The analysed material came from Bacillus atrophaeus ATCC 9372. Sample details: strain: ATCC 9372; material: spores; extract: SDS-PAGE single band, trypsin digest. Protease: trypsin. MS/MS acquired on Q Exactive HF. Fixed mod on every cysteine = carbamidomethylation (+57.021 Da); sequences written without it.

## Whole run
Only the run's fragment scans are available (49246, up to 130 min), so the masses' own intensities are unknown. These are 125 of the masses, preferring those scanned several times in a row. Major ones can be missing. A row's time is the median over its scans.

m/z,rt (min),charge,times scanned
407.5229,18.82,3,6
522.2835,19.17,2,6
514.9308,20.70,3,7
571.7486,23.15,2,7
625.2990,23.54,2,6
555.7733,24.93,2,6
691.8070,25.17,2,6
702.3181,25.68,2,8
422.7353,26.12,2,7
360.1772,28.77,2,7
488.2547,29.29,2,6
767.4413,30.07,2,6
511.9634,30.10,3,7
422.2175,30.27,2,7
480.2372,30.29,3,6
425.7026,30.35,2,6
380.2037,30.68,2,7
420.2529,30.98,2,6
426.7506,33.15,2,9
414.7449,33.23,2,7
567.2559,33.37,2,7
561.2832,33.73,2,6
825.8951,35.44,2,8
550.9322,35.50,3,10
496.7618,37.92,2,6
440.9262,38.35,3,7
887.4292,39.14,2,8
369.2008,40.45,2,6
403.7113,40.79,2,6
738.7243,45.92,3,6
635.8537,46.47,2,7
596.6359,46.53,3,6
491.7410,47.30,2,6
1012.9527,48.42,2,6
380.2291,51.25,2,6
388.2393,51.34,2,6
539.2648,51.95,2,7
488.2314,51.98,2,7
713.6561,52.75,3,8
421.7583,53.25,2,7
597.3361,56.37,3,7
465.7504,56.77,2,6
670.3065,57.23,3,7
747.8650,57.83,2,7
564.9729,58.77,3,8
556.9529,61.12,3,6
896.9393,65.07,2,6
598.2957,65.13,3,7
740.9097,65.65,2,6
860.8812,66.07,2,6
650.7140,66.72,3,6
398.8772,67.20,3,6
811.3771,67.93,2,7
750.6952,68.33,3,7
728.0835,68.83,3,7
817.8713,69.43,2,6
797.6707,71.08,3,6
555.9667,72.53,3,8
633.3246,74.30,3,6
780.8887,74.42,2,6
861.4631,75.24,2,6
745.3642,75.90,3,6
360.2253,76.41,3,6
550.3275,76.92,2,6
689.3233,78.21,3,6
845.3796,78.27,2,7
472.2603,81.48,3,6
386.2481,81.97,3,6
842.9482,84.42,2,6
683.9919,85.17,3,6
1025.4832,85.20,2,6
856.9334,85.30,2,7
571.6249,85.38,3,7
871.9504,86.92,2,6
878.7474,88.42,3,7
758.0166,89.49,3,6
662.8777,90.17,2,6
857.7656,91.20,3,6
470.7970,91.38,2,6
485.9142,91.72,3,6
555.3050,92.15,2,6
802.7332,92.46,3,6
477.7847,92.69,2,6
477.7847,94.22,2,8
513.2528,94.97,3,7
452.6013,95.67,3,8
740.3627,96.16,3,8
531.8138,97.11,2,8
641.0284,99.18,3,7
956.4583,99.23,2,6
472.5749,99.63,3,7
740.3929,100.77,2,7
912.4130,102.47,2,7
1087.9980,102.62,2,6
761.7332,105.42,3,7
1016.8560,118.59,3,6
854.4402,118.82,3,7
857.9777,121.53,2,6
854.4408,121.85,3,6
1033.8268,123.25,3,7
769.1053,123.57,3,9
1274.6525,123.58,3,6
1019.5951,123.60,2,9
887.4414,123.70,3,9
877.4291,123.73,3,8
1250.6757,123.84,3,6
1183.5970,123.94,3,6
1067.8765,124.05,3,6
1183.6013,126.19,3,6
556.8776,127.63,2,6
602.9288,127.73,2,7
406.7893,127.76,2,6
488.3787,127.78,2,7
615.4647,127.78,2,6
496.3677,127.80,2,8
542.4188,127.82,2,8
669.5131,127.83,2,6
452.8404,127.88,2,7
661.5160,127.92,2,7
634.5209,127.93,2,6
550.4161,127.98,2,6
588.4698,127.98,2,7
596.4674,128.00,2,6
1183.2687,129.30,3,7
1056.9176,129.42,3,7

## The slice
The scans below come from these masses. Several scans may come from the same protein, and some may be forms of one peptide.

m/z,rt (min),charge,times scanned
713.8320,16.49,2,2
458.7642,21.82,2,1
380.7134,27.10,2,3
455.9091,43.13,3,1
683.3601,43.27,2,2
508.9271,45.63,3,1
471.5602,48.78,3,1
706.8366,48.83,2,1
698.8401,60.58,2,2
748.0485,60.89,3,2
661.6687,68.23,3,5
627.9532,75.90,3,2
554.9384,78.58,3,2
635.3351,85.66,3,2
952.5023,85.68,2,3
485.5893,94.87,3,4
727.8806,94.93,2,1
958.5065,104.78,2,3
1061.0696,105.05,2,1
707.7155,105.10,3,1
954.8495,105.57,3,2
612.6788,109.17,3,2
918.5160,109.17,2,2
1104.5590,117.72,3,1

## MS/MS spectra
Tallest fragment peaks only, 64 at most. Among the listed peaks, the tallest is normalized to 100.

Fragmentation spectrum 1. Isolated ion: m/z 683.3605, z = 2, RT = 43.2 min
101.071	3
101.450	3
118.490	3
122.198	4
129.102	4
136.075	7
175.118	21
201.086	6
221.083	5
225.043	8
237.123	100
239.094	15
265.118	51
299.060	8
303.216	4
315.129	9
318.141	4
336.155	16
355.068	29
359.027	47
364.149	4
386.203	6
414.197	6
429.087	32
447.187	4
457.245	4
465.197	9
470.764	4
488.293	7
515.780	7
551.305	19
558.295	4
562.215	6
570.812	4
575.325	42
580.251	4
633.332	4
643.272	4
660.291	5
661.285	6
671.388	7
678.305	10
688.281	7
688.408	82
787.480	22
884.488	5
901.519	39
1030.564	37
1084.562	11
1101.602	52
Putative peptide: TYAENVISNAKR (99%)
From: Serine hydroxymethyltransferase (glyA, A0ABM5M243)
Identified fragments:
237.123: a2
688.408: y6
1101.602: y10
265.118: b2
575.325: y5
901.519: y8
1030.564: y9
787.480: y7
175.118: y1
551.305: y10^2
336.155: b3
1084.562: y10-NH3
678.305: b6
465.197: b4
315.129: internal AEN
136.075: immonium Y
488.293: y4
515.780: y9^2
671.388: y6-NH3
562.215: b5-NH3
201.086: internal AE
414.197: internal AENV
386.203: internal ISNA
661.285: b6-NH3
660.291: b6-H2O
884.488: y8-NH3
318.141: b3-H2O
447.187: b4-H2O
364.149: internal YAE
303.216: y2
558.295: y5-NH3

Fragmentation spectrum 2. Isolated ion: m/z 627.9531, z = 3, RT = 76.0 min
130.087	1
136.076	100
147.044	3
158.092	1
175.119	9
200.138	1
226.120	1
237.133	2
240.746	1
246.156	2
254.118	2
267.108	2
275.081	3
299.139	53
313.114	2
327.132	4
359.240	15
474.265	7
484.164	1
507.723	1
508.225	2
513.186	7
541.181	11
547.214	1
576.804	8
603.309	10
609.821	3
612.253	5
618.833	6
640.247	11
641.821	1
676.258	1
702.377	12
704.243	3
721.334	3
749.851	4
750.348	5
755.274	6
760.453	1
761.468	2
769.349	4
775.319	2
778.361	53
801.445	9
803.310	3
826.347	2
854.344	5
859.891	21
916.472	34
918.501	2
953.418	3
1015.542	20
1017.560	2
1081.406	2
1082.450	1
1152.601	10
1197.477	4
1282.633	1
Putative peptide: YYGGCEHVDVVEDIAR (99%)
From: Serine hydroxymethyltransferase (glyA, A0ABM5M243)
Identified fragments:
136.076: immonium Y
778.361: y14^2
299.139: a2
916.472: y8
859.891: y15^2
1015.542: y9
359.240: y3
702.377: y6
1152.601: y10
603.309: y5
175.119: y1
801.445: y7
576.804: y10^2
474.265: y4
750.348: y13^2 iso1
749.851: y13^2
327.132: b2
769.349: y14-H2O^2
275.081: internal GGC
721.334: y12^2
237.133: internal HV
246.156: y2
267.108: internal EH
1081.406: b9
158.092: y1-NH3

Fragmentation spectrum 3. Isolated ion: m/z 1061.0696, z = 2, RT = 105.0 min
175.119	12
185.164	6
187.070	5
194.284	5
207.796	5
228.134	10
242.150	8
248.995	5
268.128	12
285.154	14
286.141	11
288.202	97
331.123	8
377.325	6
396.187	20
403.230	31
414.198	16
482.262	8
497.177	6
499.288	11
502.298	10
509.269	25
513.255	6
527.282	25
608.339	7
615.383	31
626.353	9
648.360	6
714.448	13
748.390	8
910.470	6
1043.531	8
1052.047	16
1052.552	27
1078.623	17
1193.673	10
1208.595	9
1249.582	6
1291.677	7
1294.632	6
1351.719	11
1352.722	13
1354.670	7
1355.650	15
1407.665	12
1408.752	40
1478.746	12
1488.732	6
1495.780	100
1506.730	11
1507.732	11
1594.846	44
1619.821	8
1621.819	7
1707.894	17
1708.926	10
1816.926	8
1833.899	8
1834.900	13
Putative peptide: EGVQLVSGGTDNHLVLVDLR (99%)
From: Serine hydroxymethyltransferase (glyA, A0ABM5M243)
Identified fragments:
1495.780: y14
288.202: y2
1594.846: y15
1408.752: y13
403.230: y3
615.383: y5
1052.552: p-NH3^2
527.282: b5
509.269: b5-H2O
396.187: b4-H2O
1078.623: y9
414.198: b4
1052.047: p-H2O^2
285.154: internal GVQ
714.448: y6
1352.722: y12 iso1
1834.900: b18 iso1
1478.746: y14-NH3
268.128: b3-H2O
175.119: y1
1407.665: b14
499.288: a5
1507.732: b15 iso1
286.141: b3
1506.730: b15
1351.719: y12
502.298: y4
228.134: internal VQ
1193.673: y10
626.353: b6
1619.821: b16
331.123: internal TDN
748.390: y14^2
242.150: internal QL
1816.926: b18-NH3
1833.899: b18
608.339: b6-H2O
1488.732: b15-H2O
910.470: b10-H2O
187.070: b2

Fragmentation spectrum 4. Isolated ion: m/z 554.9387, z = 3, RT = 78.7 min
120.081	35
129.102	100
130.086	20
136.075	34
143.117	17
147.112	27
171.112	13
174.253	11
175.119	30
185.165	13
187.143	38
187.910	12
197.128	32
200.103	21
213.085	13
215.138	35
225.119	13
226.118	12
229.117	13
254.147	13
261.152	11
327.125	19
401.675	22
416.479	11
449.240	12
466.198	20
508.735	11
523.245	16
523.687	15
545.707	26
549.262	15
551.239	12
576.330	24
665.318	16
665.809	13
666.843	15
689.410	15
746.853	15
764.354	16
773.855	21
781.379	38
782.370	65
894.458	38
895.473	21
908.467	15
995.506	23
Putative peptide: VAEHVLDEIGITSNK + a calcium ion in place of two protons (+37.947 Da) (site open) (90%)
From: Serine hydroxymethyltransferase (glyA, A0ABM5M243)
Identified fragments:
129.102: y1-H2O
782.370: y14^2
147.112: y1
401.675: b7^2
773.855: y14-NH3^2
130.086: y1-NH3
466.198: b8^2
143.117: a2
549.262: p-NH3^3
746.853: y13^2
171.112: b2
225.119: y4^2
449.240: y4
551.239: b10^2
261.152: y2

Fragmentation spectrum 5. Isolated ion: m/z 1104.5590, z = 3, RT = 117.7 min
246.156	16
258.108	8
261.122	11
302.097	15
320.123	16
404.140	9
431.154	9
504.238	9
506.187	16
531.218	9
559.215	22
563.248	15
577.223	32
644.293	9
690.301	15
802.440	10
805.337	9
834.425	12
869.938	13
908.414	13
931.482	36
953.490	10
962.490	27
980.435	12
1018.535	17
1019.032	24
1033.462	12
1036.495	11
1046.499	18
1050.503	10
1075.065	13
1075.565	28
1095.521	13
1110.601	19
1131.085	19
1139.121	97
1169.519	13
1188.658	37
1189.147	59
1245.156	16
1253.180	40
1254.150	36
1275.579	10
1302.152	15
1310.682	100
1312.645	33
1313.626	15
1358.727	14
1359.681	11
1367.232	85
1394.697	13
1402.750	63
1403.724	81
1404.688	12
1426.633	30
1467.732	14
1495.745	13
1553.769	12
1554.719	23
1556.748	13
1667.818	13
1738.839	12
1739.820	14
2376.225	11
Putative peptide: GFDGEALDEVGAIIALALKNHEDEGKLEEAR isolated at M+2 (99%)
From: Serine hydroxymethyltransferase (glyA, A0ABM5M243)
Identified fragments:
1310.682: y24^2
1139.121: y21^2
1367.232: y25^2
1403.724: b27^2
1402.750: y26^2
1253.180: y23^2
1188.658: y22^2
931.482: y8
577.223: b6
1426.633: y12
1075.565: y19^2 iso1
1019.032: y18^2 iso1
559.215: b6-H2O
1110.601: y20^2
1046.499: y9
1018.535: y18^2
246.156: y2
506.187: b5
320.123: b3
302.097: internal DGE
1302.152: y24-NH3^2
690.301: b7
1358.727: y25-NH3^2
869.938: y15^2
1667.818: y14
1394.697: b27-H2O^2
1075.065: y19^2
1033.462: b10
834.425: y14^2
1738.839: y15
1553.769: b16-H2O
953.490: y17-NH3^2
802.440: y7
504.238: y4
805.337: b8
258.108: internal GEA

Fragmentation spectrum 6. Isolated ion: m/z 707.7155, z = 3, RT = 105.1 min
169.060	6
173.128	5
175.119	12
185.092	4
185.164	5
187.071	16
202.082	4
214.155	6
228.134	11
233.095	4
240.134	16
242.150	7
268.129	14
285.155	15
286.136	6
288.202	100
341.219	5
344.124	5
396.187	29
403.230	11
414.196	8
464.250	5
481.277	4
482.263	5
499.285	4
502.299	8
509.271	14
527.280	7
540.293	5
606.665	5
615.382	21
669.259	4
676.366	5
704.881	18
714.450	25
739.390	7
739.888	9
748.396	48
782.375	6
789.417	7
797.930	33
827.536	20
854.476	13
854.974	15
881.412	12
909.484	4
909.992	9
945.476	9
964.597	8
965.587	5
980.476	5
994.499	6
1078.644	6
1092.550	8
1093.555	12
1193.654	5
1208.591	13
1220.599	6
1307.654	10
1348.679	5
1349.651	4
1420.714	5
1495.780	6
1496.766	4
The same neutral mass as scan 3, at another charge and at about the same time. Shared peaks include that scan's y3, y4, y5, y6, y9, y10, y14 and y14^2.
Putative peptide: EGVQLVSGGTDNHLVLVDLR (99%)
From: Serine hydroxymethyltransferase (glyA, A0ABM5M243)
Identified fragments:
288.202: y2
748.396: y14^2
797.930: y15^2
396.187: b4-H2O
714.450: y6
615.382: y5
827.536: y7
704.881: y13^2
187.071: b2
854.974: y16^2 iso1
285.155: internal GVQ
268.129: b3-H2O
509.271: b5-H2O
854.476: y16^2
175.119: y1
403.230: y3
228.134: internal VQ
739.888: y14-NH3^2
909.992: y17-NH3^2
414.196: b4
502.299: y4
964.597: y8
789.417: y15-NH3^2
739.390: y14-H2O^2
242.150: internal QL
527.280: b5
169.060: b2-H2O
214.155: internal QL-CO
286.136: b3
1078.644: y9
1495.780: y14
341.219: internal VQL
676.366: y12^2
1193.654: y10
499.285: a5
202.082: internal SGG
909.484: y17-H2O^2

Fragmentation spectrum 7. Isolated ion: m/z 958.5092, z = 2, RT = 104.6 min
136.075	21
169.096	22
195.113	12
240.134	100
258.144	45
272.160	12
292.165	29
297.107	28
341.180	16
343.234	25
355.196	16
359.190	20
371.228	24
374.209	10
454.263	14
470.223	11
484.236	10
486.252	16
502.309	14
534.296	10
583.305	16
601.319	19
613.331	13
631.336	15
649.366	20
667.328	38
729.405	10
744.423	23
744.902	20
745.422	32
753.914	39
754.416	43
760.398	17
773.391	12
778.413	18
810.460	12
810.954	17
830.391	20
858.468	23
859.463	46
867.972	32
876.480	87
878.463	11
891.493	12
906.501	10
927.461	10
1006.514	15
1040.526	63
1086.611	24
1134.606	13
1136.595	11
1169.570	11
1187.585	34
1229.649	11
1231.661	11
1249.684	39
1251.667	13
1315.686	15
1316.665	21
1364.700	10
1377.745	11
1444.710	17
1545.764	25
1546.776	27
Putative peptide: VSALTEKFPLYKELDY (99%)
From: Serine hydroxymethyltransferase (glyA, A0ABM5M243)
Identified fragments:
240.134: b3-H2O
876.480: b8
1040.526: y8
859.463: b8-NH3
258.144: b3
754.416: b13^2 iso1
753.914: b13^2
1249.684: b11
667.328: y5
1187.585: y9
867.972: b15^2
292.165: internal YK
297.107: y2
1546.776: y12 iso1
343.234: a4
1545.764: y12
1086.611: b10
371.228: b4
744.423: internal PLYKEL
858.468: b8-H2O
169.096: b2-H2O
136.075: immonium Y
744.902: b13-H2O^2
830.391: y6
359.190: internal TEK
601.319: b6
1444.710: y11
341.180: internal TEK-H2O
486.252: internal KELD
583.305: b6-H2O
1315.686: y10
454.263: b5-H2O
810.460: b14^2
773.391: y12^2
272.160: internal SAL
1231.661: b11-H2O
1169.570: y9-H2O
374.209: internal PLY
729.405: b7

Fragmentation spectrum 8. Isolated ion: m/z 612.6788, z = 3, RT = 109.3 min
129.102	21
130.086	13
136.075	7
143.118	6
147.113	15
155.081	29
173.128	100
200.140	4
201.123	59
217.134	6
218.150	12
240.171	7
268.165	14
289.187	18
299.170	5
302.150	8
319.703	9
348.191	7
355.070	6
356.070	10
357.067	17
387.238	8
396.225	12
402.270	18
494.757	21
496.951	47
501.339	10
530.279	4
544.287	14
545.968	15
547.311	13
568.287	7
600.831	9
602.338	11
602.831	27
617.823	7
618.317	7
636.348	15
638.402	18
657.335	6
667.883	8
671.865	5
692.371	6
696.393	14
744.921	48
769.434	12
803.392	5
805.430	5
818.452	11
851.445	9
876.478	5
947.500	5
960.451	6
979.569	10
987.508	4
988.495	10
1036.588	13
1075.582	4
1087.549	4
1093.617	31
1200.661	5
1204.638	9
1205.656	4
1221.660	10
Putative peptide: SIFPGIQGGPLMHVIAAK (99%)
From: Serine hydroxymethyltransferase (glyA, A0ABM5M243)
Identified fragments:
173.128: a2
201.123: b2
744.921: y15^2
496.951: y15^3
1093.617: y11
155.081: internal PG
602.831: y12-NH3^2
129.102: y1-H2O
402.270: y4
289.187: y3
638.402: y6
545.968: y16^3
147.113: y1
268.165: internal PGI
696.393: y14^2
547.311: y11^2
130.086: y1-NH3
1036.588: y10
218.150: y2
396.225: internal PGIQ
769.434: y7
818.452: y16^2
979.569: y9
501.339: y5
319.703: y6^2
1204.638: y12-NH3
302.150: internal FPG
667.883: y13^2
348.191: b3
299.170: internal GIQ
200.140: y2-H2O

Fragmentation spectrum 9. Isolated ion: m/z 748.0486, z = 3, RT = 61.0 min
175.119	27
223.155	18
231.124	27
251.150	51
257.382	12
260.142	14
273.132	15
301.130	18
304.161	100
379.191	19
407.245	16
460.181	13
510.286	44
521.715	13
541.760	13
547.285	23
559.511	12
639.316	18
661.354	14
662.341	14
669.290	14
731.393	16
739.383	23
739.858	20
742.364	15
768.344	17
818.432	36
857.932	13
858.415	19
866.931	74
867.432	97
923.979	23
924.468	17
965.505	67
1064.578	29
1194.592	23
Putative peptide: MKHLPAQDEQVFSAIKDER (99%)
From: Serine hydroxymethyltransferase (glyA, A0ABM5M243)
Identified fragments:
304.161: y2
867.432: y15^2 iso1
866.931: y15^2
965.505: y8
251.150: internal HL
510.286: b4
818.432: y7
1064.578: y9
175.119: y1
547.285: y4
858.415: y15-NH3^2
379.191: b3-H2O
639.316: b11^2
223.155: internal HL-CO
742.364: p-NH3^3
260.142: b2
661.354: b6-NH3
857.932: y15-H2O^2

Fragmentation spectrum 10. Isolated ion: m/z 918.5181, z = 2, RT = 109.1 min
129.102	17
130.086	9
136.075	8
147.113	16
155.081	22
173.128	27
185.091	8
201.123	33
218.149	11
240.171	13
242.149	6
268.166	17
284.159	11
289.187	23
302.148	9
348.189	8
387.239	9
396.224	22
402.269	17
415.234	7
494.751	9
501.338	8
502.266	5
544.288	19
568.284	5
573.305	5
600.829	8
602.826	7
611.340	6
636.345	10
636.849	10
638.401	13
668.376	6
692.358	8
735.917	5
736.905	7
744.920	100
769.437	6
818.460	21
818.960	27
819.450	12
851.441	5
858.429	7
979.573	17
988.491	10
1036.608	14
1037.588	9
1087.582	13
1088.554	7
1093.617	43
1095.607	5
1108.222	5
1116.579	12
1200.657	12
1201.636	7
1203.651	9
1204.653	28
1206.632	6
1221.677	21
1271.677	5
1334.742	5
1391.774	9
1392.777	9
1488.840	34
The same neutral mass as scan 8, in a different charge state and at about the same time. Recurring here: that scan's y5, y6, y7, y9, y10, y11, y15^2 and y16^2.
Putative peptide: SIFPGIQGGPLMHVIAAK (99%)
From: Serine hydroxymethyltransferase (glyA, A0ABM5M243)
Identified fragments:
744.920: y15^2
1093.617: y11
1488.840: y15
201.123: b2
1204.653: y12-NH3
173.128: a2
818.960: y16^2 iso1
289.187: y3
155.081: internal PG
396.224: internal PGIQ
818.460: y16^2
1221.677: y12
129.102: y1-H2O
268.166: internal PGI
979.573: y9
402.269: y4
147.113: y1
1036.608: y10
638.401: y6
218.149: y2
302.148: internal FPG
1392.777: y14 iso1
130.086: y1-NH3
1391.774: y14
348.189: b3
501.338: y5
602.826: y12-NH3^2
415.234: internal IFPG
611.340: y12^2
242.149: internal IQ
769.437: y7
502.266: b5
1334.742: y13

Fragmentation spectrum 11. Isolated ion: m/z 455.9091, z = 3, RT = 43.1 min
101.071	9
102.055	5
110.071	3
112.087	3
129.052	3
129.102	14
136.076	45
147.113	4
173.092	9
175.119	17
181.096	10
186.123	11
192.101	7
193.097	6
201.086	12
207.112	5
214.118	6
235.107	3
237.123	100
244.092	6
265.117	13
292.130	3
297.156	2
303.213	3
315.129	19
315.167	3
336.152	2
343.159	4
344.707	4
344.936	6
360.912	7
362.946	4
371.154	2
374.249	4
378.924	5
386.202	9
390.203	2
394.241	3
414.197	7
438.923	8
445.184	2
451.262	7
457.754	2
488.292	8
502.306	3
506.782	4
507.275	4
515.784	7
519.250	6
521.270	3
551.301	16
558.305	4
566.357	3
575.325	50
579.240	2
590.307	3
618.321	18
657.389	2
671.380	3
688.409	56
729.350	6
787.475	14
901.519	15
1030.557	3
Same neutral mass as scan 1, at another charge and at about the same time. The peaks in common include that scan's y4, y5, y6, y7, y8, y9, y9^2 and y10^2.
Putative peptide: TYAENVISNAKR (99%)
From: Serine hydroxymethyltransferase (glyA, A0ABM5M243)
Identified fragments:
237.123: a2
688.409: y6
575.325: y5
136.076: immonium Y
315.129: internal AEN
175.119: y1
551.301: y10^2
901.519: y8
787.475: y7
265.117: b2
201.086: internal AE
186.123: internal NV-CO
386.202: internal ISNA
173.092: internal AE-CO
488.292: y4
451.262: y8^2
515.784: y9^2
414.197: internal AENV
214.118: internal NV
244.092: internal EN
102.055: immonium E
207.112: internal YA-CO
344.707: y6^2
343.159: internal ENV
507.275: y9-NH3^2
506.782: y9-H2O^2
374.249: y3
235.107: internal YA
112.087: immonium R-NH3
671.380: y6-NH3
394.241: y7^2
315.167: internal ISN
303.213: y2
1030.557: y9
297.156: internal ISN-H2O
579.240: b5
336.152: b3

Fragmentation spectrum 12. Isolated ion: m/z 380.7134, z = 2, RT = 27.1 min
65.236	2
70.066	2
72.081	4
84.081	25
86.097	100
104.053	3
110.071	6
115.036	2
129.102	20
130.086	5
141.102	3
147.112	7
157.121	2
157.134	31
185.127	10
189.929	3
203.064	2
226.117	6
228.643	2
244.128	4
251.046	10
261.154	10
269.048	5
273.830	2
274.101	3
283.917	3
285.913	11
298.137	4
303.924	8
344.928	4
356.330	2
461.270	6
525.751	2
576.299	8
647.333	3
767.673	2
Putative peptide: LADSLNK (99%)
From: Serine hydroxymethyltransferase (glyA, A0ABM5M243)
Identified fragments:
86.097: immonium L/I
157.134: a2
84.081: immonium K-NH3
129.102: y1-H2O
185.127: b2
261.154: y2
576.299: y5
147.112: y1
461.270: y4
130.086: y1-NH3
244.128: y2-NH3
274.101: internal ADS
647.333: y6
203.064: internal DS

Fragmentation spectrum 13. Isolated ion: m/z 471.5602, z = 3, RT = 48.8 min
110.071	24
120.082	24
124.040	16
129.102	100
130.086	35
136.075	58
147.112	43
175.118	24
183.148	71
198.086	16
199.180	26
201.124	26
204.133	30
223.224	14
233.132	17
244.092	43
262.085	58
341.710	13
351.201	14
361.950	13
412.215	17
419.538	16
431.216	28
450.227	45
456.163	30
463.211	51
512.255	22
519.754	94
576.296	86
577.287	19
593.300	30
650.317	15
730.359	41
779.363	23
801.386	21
Putative peptide: GGM[Oxidation]ILCREEFGK (99%)
From: Serine hydroxymethyltransferase (glyA, A0ABM5M243)
Identified fragments:
129.102: y1-H2O
519.754: y8^2
576.296: y9^2
262.085: b3
463.211: y7^2
450.227: p-CH4SO^3
147.112: y1
130.086: y1-NH3
204.133: y2
120.082: immonium F
198.086: b3-CH4SO
351.201: y3

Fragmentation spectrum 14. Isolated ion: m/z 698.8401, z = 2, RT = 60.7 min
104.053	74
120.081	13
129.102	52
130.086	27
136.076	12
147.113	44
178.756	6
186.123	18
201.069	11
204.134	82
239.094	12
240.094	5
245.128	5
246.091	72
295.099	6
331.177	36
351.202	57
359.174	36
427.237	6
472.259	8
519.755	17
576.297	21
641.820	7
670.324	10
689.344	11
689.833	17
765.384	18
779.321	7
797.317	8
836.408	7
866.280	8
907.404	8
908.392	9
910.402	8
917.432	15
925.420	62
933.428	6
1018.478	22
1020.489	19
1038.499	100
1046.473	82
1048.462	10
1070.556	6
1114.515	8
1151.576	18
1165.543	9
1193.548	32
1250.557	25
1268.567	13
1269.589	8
Relative to scan 13, this peptide measures about 15.99 Da lighter. The peaks in common include scan 13's y1, y2, y3, y8^2 and y9^2. Shifted by that mass: that scan's b3 to 246.091.
Putative peptide: GGMILCREEFGK (99%)
From: Serine hydroxymethyltransferase (glyA, A0ABM5M243)
Identified fragments:
1038.499: y8
1046.473: b9
204.134: y2
104.053: immonium M
246.091: b3
925.420: y7
351.202: y3
129.102: y1-H2O
147.113: y1
331.177: a4
359.174: b4
1193.548: b10
130.086: y1-NH3
1250.557: b11
1018.478: a9
576.297: y9^2
1020.489: y8-H2O
1151.576: y9
765.384: y6
186.123: y2-H2O
519.755: y8^2
689.833: p-H2O^2
917.432: b8
120.081: immonium F
670.324: y11^2
908.392: y7-NH3
1165.543: a10
907.404: y7-H2O
472.259: b5
641.820: y10^2

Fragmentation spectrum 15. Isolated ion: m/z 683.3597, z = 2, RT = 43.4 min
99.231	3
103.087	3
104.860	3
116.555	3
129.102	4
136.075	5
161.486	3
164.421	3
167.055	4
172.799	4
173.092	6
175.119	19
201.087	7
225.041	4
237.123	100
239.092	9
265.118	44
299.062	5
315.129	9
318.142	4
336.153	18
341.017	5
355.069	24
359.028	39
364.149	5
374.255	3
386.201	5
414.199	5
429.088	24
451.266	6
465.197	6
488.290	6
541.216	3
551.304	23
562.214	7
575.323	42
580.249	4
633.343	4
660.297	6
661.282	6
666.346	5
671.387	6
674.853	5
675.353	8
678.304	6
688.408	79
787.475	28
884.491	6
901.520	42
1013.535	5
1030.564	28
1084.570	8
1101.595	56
The same neutral mass as scan 11, at another charge and at about the same time. Recurring here: scan 11's y4, y5, y6, y7, y8, y8^2, y9 and y10^2.
Putative peptide: TYAENVISNAKR (99%)
From: Serine hydroxymethyltransferase (glyA, A0ABM5M243)
Identified fragments:
237.123: a2
688.408: y6
1101.595: y10
265.118: b2
901.520: y8
575.323: y5
787.475: y7
1030.564: y9
551.304: y10^2
175.119: y1
336.153: b3
315.129: internal AEN
1084.570: y10-NH3
562.214: b5-NH3
201.087: internal AE
660.297: b6-H2O
488.290: y4
661.282: b6-NH3
678.304: b6
451.266: y8^2
173.092: internal AE-CO
671.387: y6-NH3
884.491: y8-NH3
465.197: b4
414.199: internal AENV
386.201: internal ISNA
1013.535: y9-NH3
674.853: p-NH3^2
364.149: internal YAE
136.075: immonium Y
318.142: b3-H2O
374.255: y3

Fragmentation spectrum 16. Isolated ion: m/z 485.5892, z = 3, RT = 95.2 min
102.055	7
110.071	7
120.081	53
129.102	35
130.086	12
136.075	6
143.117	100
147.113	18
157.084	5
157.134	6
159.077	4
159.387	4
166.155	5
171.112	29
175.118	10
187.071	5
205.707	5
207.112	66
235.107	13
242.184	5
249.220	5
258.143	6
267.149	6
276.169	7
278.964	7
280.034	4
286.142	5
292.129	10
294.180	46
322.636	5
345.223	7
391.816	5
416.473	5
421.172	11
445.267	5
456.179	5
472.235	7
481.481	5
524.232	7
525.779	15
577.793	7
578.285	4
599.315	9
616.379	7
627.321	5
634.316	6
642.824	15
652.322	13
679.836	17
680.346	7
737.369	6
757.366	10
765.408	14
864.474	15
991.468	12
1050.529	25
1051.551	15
Putative peptide: AVSFGEVLKDDFK (99%)
From: Serine hydroxymethyltransferase (glyA, A0ABM5M243)
Identified fragments:
143.117: a2
207.112: internal SF-CO
120.081: immonium F
294.180: y2
129.102: y1-H2O
171.112: b2
1050.529: y9
147.113: y1
864.474: y7
642.824: y11^2
525.779: y9^2
765.408: y6
235.107: internal SF
652.322: y5
130.086: y1-NH3
421.172: internal SFGE
292.129: internal SFG
599.315: y10^2
524.232: y4
276.169: y2-H2O
102.055: immonium E
472.235: internal LKDD
258.143: b3
634.316: y5-H2O
187.071: internal GE
242.184: internal LK
159.077: internal GE-CO

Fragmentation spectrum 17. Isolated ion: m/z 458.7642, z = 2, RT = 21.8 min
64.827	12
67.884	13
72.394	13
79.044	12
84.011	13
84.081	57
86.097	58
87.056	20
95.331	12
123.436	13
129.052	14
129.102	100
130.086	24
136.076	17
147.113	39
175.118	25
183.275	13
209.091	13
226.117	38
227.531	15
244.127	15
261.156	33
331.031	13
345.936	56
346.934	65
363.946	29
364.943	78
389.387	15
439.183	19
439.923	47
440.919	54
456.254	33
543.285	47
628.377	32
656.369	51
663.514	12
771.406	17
Putative peptide: RLADSLNK (98%)
From: Serine hydroxymethyltransferase (glyA, A0ABM5M243)
Identified fragments:
129.102: y1-H2O
86.097: immonium L/I
84.081: immonium K-NH3
656.369: b6
543.285: b5
147.113: y1
456.254: b4
261.156: y2
628.377: a6
130.086: y1-NH3
87.056: immonium N
244.127: y2-NH3

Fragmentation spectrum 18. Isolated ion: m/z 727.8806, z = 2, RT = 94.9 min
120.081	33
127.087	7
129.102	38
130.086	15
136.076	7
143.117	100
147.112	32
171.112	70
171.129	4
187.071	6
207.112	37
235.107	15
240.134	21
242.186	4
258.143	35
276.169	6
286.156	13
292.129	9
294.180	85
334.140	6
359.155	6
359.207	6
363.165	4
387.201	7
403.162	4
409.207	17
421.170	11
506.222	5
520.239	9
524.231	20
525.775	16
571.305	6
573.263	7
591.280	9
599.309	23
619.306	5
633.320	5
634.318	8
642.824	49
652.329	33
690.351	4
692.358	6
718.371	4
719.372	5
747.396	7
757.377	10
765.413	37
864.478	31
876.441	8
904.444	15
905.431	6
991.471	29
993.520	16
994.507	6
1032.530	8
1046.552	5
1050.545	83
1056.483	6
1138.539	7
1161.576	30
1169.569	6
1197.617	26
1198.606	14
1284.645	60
The same neutral mass as scan 16, in a different charge state and at about the same time. Recurring here: scan 16's y4, y5, y6, y7, y9, y9^2, y10^2 and y11^2.
Putative peptide: AVSFGEVLKDDFK (99%)
From: Serine hydroxymethyltransferase (glyA, A0ABM5M243)
Identified fragments:
143.117: a2
294.180: y2
1050.545: y9
171.112: b2
1284.645: y11
642.824: y11^2
129.102: y1-H2O
207.112: internal SF-CO
765.413: y6
258.143: b3
652.329: y5
120.081: immonium F
147.112: y1
864.478: y7
1161.576: b11
1197.617: y10
599.309: y10^2
240.134: b3-H2O
524.231: y4
409.207: y3
525.775: y9^2
993.520: y8
130.086: y1-NH3
235.107: internal SF
421.170: internal SFGE
292.129: internal SFG
591.280: b6
1032.530: y9-H2O
634.318: y5-H2O
573.263: b6-H2O
387.201: b4-H2O
747.396: y6-H2O
276.169: y2-H2O
359.155: internal KDD
692.358: y12^2
334.140: internal FGE
187.071: internal GE
719.372: p-NH3^2
1046.552: b10
506.222: y4-H2O
242.186: internal LK
690.351: b7

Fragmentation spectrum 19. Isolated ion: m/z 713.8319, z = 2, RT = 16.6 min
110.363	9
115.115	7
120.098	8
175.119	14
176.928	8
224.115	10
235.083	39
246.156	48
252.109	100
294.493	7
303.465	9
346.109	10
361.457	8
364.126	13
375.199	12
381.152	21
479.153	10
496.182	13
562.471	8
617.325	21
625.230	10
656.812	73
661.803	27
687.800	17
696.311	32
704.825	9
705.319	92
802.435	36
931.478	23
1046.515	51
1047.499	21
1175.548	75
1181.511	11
Putative peptide: NHEDEGKLEEAR (99%)
From: Serine hydroxymethyltransferase (glyA, A0ABM5M243)
Identified fragments:
252.109: b2
705.319: p-NH3^2
1175.548: y10
656.812: y11^2
1046.515: y9
246.156: y2
235.083: b2-NH3
802.435: y7
931.478: y8
617.325: y5
381.152: b3
175.119: y1
364.126: b3-NH3
496.182: b4
375.199: y3
1181.511: b10
224.115: a2
479.153: b4-NH3
625.230: b5
704.825: p-H2O^2

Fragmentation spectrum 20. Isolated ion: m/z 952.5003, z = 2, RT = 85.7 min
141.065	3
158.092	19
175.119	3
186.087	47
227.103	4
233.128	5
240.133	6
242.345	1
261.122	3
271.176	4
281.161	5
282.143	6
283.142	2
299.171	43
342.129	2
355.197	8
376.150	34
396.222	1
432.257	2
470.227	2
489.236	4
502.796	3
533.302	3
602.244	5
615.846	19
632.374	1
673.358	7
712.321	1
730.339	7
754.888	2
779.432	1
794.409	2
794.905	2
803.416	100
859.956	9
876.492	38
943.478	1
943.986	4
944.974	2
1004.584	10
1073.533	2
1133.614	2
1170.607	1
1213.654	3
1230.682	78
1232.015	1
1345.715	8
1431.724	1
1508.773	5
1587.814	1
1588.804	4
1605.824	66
Putative peptide: NAIPYDPEKPFVTSGIR (99%)
From: Serine hydroxymethyltransferase (glyA, A0ABM5M243)
Identified fragments:
803.416: y14^2
1230.682: y11
1605.824: y14
186.087: b2
299.171: b3
876.492: y8
376.150: internal PYD
615.846: y11^2
158.092: a2
1004.584: y9
859.956: y15^2
1345.715: y12
355.197: internal PEK
673.358: y12^2
730.339: internal PYDPEK
282.143: b3-NH3
1508.773: y13
233.128: internal PY-CO
602.244: internal PYDPE
281.161: b3-H2O
227.103: internal PE
943.986: p-NH3^2
1588.804: y14-NH3
271.176: a3
489.236: internal IPYD
533.302: y5
175.119: y1
261.122: internal PY
502.796: y9^2
1213.654: y11-NH3
754.888: y13^2
794.905: y14-NH3^2
794.409: y14-H2O^2
432.257: y4
470.227: internal DPEK
342.129: internal DPE
632.374: y6
1587.814: y14-H2O
396.222: b4
779.432: y7

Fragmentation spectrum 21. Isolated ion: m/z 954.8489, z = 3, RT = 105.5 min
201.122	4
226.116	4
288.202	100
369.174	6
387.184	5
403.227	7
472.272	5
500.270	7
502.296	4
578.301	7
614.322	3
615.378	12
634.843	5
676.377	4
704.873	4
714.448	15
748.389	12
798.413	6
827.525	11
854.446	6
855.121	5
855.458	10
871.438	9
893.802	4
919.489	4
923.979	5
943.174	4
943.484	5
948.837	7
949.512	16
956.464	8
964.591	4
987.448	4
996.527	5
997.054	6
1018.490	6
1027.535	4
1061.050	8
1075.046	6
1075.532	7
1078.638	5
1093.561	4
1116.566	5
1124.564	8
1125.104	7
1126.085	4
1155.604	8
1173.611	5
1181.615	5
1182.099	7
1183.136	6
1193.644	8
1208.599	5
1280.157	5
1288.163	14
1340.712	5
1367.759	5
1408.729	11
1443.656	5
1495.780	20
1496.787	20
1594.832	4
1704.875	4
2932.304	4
Compared with scan 6, this peptide measures about 741.40 Da heavier. The peaks in common include that scan's y7, y8, y9, y10, y12^2, y13^2, y14 and y14^2. Moved by the same mass: scan 6's b3 to 1027.535 (b10 here), b4 to 1155.604 (b11 here).
Putative peptide: LADSLNKEGVQLVSGGTDNHLVLVDLR (99%)
From: Serine hydroxymethyltransferase (glyA, A0ABM5M243)
Identified fragments:
288.202: y2
1496.787: y14 iso1
1495.780: y14
714.448: y6
1288.163: b25^2
615.378: y5
748.389: y14^2
1408.729: y13
827.525: y7
855.458: y24^3 iso1
871.438: b8
1155.604: b11
1193.644: y10
1061.050: y20^2
1124.564: b22^2
578.301: b11^2
500.270: b5
1125.104: y21^2
403.227: y3
948.837: p-H2O^3
369.174: b4-H2O
1018.490: b20^2
1075.046: b21^2
472.272: a5
1078.638: y9
996.527: y19^2
1173.611: y22-NH3^2
634.843: b12^2
855.121: y24^3
1367.759: b13
387.184: b4
1594.832: y15
502.296: y4
704.873: y13^2
1027.535: b10
676.377: y12^2
201.122: internal SL
964.591: y8
614.322: b6

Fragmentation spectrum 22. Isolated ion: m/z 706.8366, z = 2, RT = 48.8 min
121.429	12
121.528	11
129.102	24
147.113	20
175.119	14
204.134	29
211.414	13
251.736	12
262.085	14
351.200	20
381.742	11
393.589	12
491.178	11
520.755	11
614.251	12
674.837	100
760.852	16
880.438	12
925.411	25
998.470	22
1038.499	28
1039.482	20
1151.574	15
The same neutral mass as scan 13, in a different charge state and at about the same time. Shared peaks include that scan's b3, y1, y2 and y3.
Putative peptide: GGM[Oxidation]ILCREEFGK (99%)
From: Serine hydroxymethyltransferase (glyA, A0ABM5M243)
Identified fragments:
674.837: p-CH4SO^2
204.134: y2
1038.499: y8
925.411: y7
129.102: y1-H2O
998.470: b9-CH4SO
147.113: y1
351.200: y3
1151.574: y9
262.085: b3

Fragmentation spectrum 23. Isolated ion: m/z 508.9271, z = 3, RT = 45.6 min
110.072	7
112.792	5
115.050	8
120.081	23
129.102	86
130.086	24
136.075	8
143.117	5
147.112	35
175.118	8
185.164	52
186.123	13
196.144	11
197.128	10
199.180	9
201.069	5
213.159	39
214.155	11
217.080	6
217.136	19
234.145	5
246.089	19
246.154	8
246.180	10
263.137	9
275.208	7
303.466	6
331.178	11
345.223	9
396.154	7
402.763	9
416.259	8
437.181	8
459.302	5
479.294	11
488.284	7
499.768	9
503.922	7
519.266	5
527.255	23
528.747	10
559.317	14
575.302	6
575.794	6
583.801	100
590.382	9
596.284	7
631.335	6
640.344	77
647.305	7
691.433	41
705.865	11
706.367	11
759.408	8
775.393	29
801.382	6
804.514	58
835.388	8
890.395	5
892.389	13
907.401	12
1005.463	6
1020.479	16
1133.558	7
Against scan 14, the neutral mass is about 128.09 Da heavier. Shared peaks include that scan's b3 and y1. Moved by the same mass, divided by the ion's charge: that scan's y3 to 479.294 (y4 here), y8^2 to 583.801 (y9^2 here), y9^2 to 640.344 (y10^2 here), y10^2 to 705.865 (y11^2 here).
Putative peptide: GGMILCREEFGKK (99%)
From: Serine hydroxymethyltransferase (glyA, A0ABM5M243)
Identified fragments:
583.801: y9^2
129.102: y1-H2O
640.344: y10^2
147.112: y1
130.086: y1-NH3
527.255: y8^2
120.081: immonium F
246.089: b3
706.367: y11^2 iso1
705.865: y11^2
479.294: y4
115.050: b2
275.208: y2
631.335: y10-H2O^2

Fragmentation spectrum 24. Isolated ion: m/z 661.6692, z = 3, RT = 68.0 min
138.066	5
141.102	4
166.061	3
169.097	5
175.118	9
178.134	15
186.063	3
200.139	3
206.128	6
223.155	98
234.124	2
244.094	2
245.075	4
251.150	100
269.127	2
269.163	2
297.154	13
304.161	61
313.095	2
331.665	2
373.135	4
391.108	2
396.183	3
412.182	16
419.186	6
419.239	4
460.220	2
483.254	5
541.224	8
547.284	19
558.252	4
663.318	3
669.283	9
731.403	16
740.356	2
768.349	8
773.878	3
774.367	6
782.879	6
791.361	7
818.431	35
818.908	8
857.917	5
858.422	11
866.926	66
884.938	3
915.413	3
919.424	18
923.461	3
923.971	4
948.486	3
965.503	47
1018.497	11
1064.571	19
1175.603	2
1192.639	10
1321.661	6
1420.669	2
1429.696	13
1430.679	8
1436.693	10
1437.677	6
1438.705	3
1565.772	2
Against scan 9, the neutral mass is about 259.14 Da lighter. The peaks in common include that scan's y1, y2, y4, y7, y8, y9 and y15^2. Moved by the same mass: scan 9's b4 to 251.150 (b2 here).
Putative peptide: HLPAQDEQVFSAIKDER (99%)
From: Serine hydroxymethyltransferase (glyA, A0ABM5M243)
Identified fragments:
251.150: b2
223.155: a2
866.926: y15^2
304.161: y2
965.503: y8
818.431: y7
547.284: y4
1064.571: y9
919.424: b8
412.182: internal PAQD
731.403: y6
297.154: internal PAQ
858.422: y15-NH3^2
1018.497: b9
1192.639: y10
1436.693: b13
669.283: internal PAQDEQ
175.118: y1
541.224: internal PAQDE
791.361: b7
1321.661: y11
782.879: y13^2
419.186: y3
774.367: y13-NH3^2
483.254: y8^2
857.917: y15-H2O^2
169.097: internal PA
141.102: internal PA-CO
419.239: b4
245.075: internal DE
373.135: internal QDE
773.878: y13-H2O^2
923.461: y16^2
396.183: b7^2
948.486: y8-NH3
1175.603: y10-NH3
331.665: b6^2
244.094: internal QD
460.220: b8^2

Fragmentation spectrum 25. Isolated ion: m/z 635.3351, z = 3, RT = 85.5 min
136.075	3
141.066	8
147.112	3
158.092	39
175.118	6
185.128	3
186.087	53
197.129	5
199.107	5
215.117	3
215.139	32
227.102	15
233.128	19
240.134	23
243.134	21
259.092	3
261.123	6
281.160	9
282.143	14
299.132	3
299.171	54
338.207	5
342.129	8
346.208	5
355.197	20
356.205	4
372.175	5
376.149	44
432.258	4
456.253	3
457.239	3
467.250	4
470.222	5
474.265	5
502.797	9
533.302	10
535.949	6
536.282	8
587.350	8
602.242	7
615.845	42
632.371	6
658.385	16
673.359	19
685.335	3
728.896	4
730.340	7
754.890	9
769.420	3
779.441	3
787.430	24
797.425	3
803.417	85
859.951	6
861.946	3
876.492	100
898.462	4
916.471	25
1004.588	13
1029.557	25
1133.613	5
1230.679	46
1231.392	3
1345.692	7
Same neutral mass as scan 20, in a different charge state and at about the same time. Shared peaks include scan 20's y9, y9^2, y11, y11^2, y12^2, y13^2, y14^2 and y15^2.
Putative peptide: NAIPYDPEKPFVTSGIR (99%)
From: Serine hydroxymethyltransferase (glyA, A0ABM5M243)
Identified fragments:
876.492: y8
803.417: y14^2
299.171: b3
186.087: b2
1230.679: y11
376.149: internal PYD
615.845: y11^2
158.092: a2
355.197: internal PEK
233.128: internal PY-CO
673.359: y12^2
227.102: internal PE
282.143: b3-NH3
1004.588: y9
533.302: y5
754.890: y13^2
502.797: y9^2
281.160: b3-H2O
342.129: internal DPE
536.282: y14^3 iso1
730.340: internal PYDPEK
602.242: internal PYDPE
632.371: y6
261.123: internal PY
859.951: y15^2
535.949: y14^3
175.118: y1
470.222: internal DPEK
199.107: internal PE-CO
432.258: y4
136.075: immonium Y
779.441: y7
185.128: internal AI

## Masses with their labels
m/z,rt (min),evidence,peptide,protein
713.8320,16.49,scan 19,NHEDEGKLEEAR,glyA
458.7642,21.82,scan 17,RLADSLNK,glyA
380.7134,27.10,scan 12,LADSLNK,glyA
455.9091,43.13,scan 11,TYAENVISNAKR,glyA
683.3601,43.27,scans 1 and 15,TYAENVISNAKR,glyA
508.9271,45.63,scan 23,GGMILCREEFGKK,glyA
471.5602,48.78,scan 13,GGM[Oxidation]ILCREEFGK,glyA
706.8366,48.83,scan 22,GGM[Oxidation]ILCREEFGK,glyA
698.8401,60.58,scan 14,GGMILCREEFGK,glyA
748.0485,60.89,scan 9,MKHLPAQDEQVFSAIKDER,glyA
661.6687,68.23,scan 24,HLPAQDEQVFSAIKDER,glyA
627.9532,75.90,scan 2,YYGGCEHVDVVEDIAR,glyA
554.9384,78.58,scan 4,"VAEHVLDEIGITSNK, carrying a calcium ion in place of two protons (+37.947 Da) at an undetermined site",glyA
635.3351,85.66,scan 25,NAIPYDPEKPFVTSGIR,glyA
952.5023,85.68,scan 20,NAIPYDPEKPFVTSGIR,glyA
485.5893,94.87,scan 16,AVSFGEVLKDDFK,glyA
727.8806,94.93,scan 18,AVSFGEVLKDDFK,glyA
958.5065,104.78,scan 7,VSALTEKFPLYKELDY,glyA
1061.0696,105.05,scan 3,EGVQLVSGGTDNHLVLVDLR,glyA
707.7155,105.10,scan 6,EGVQLVSGGTDNHLVLVDLR,glyA
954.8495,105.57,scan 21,LADSLNKEGVQLVSGGTDNHLVLVDLR,glyA
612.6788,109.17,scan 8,SIFPGIQGGPLMHVIAAK,glyA
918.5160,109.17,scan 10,SIFPGIQGGPLMHVIAAK,glyA
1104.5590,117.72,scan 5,GFDGEALDEVGAIIALALKNHEDEGKLEEAR isolated at M+2,glyA

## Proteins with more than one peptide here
- Scans 1, 2, 3, 4, 5, 6, 7, 8, 9, 10, 11, 12, 13, 14, 15, 16, 17, 18, 19, 20, 21, 22, 23, 24 and 25: 17 peptides of Serine hydroxymethyltransferase (glyA, A0ABM5M243). These scans cover residues 1-19, 60-75, 233-245, 249-318, 326-357, 367-397 and 400-415 of its 415 residues.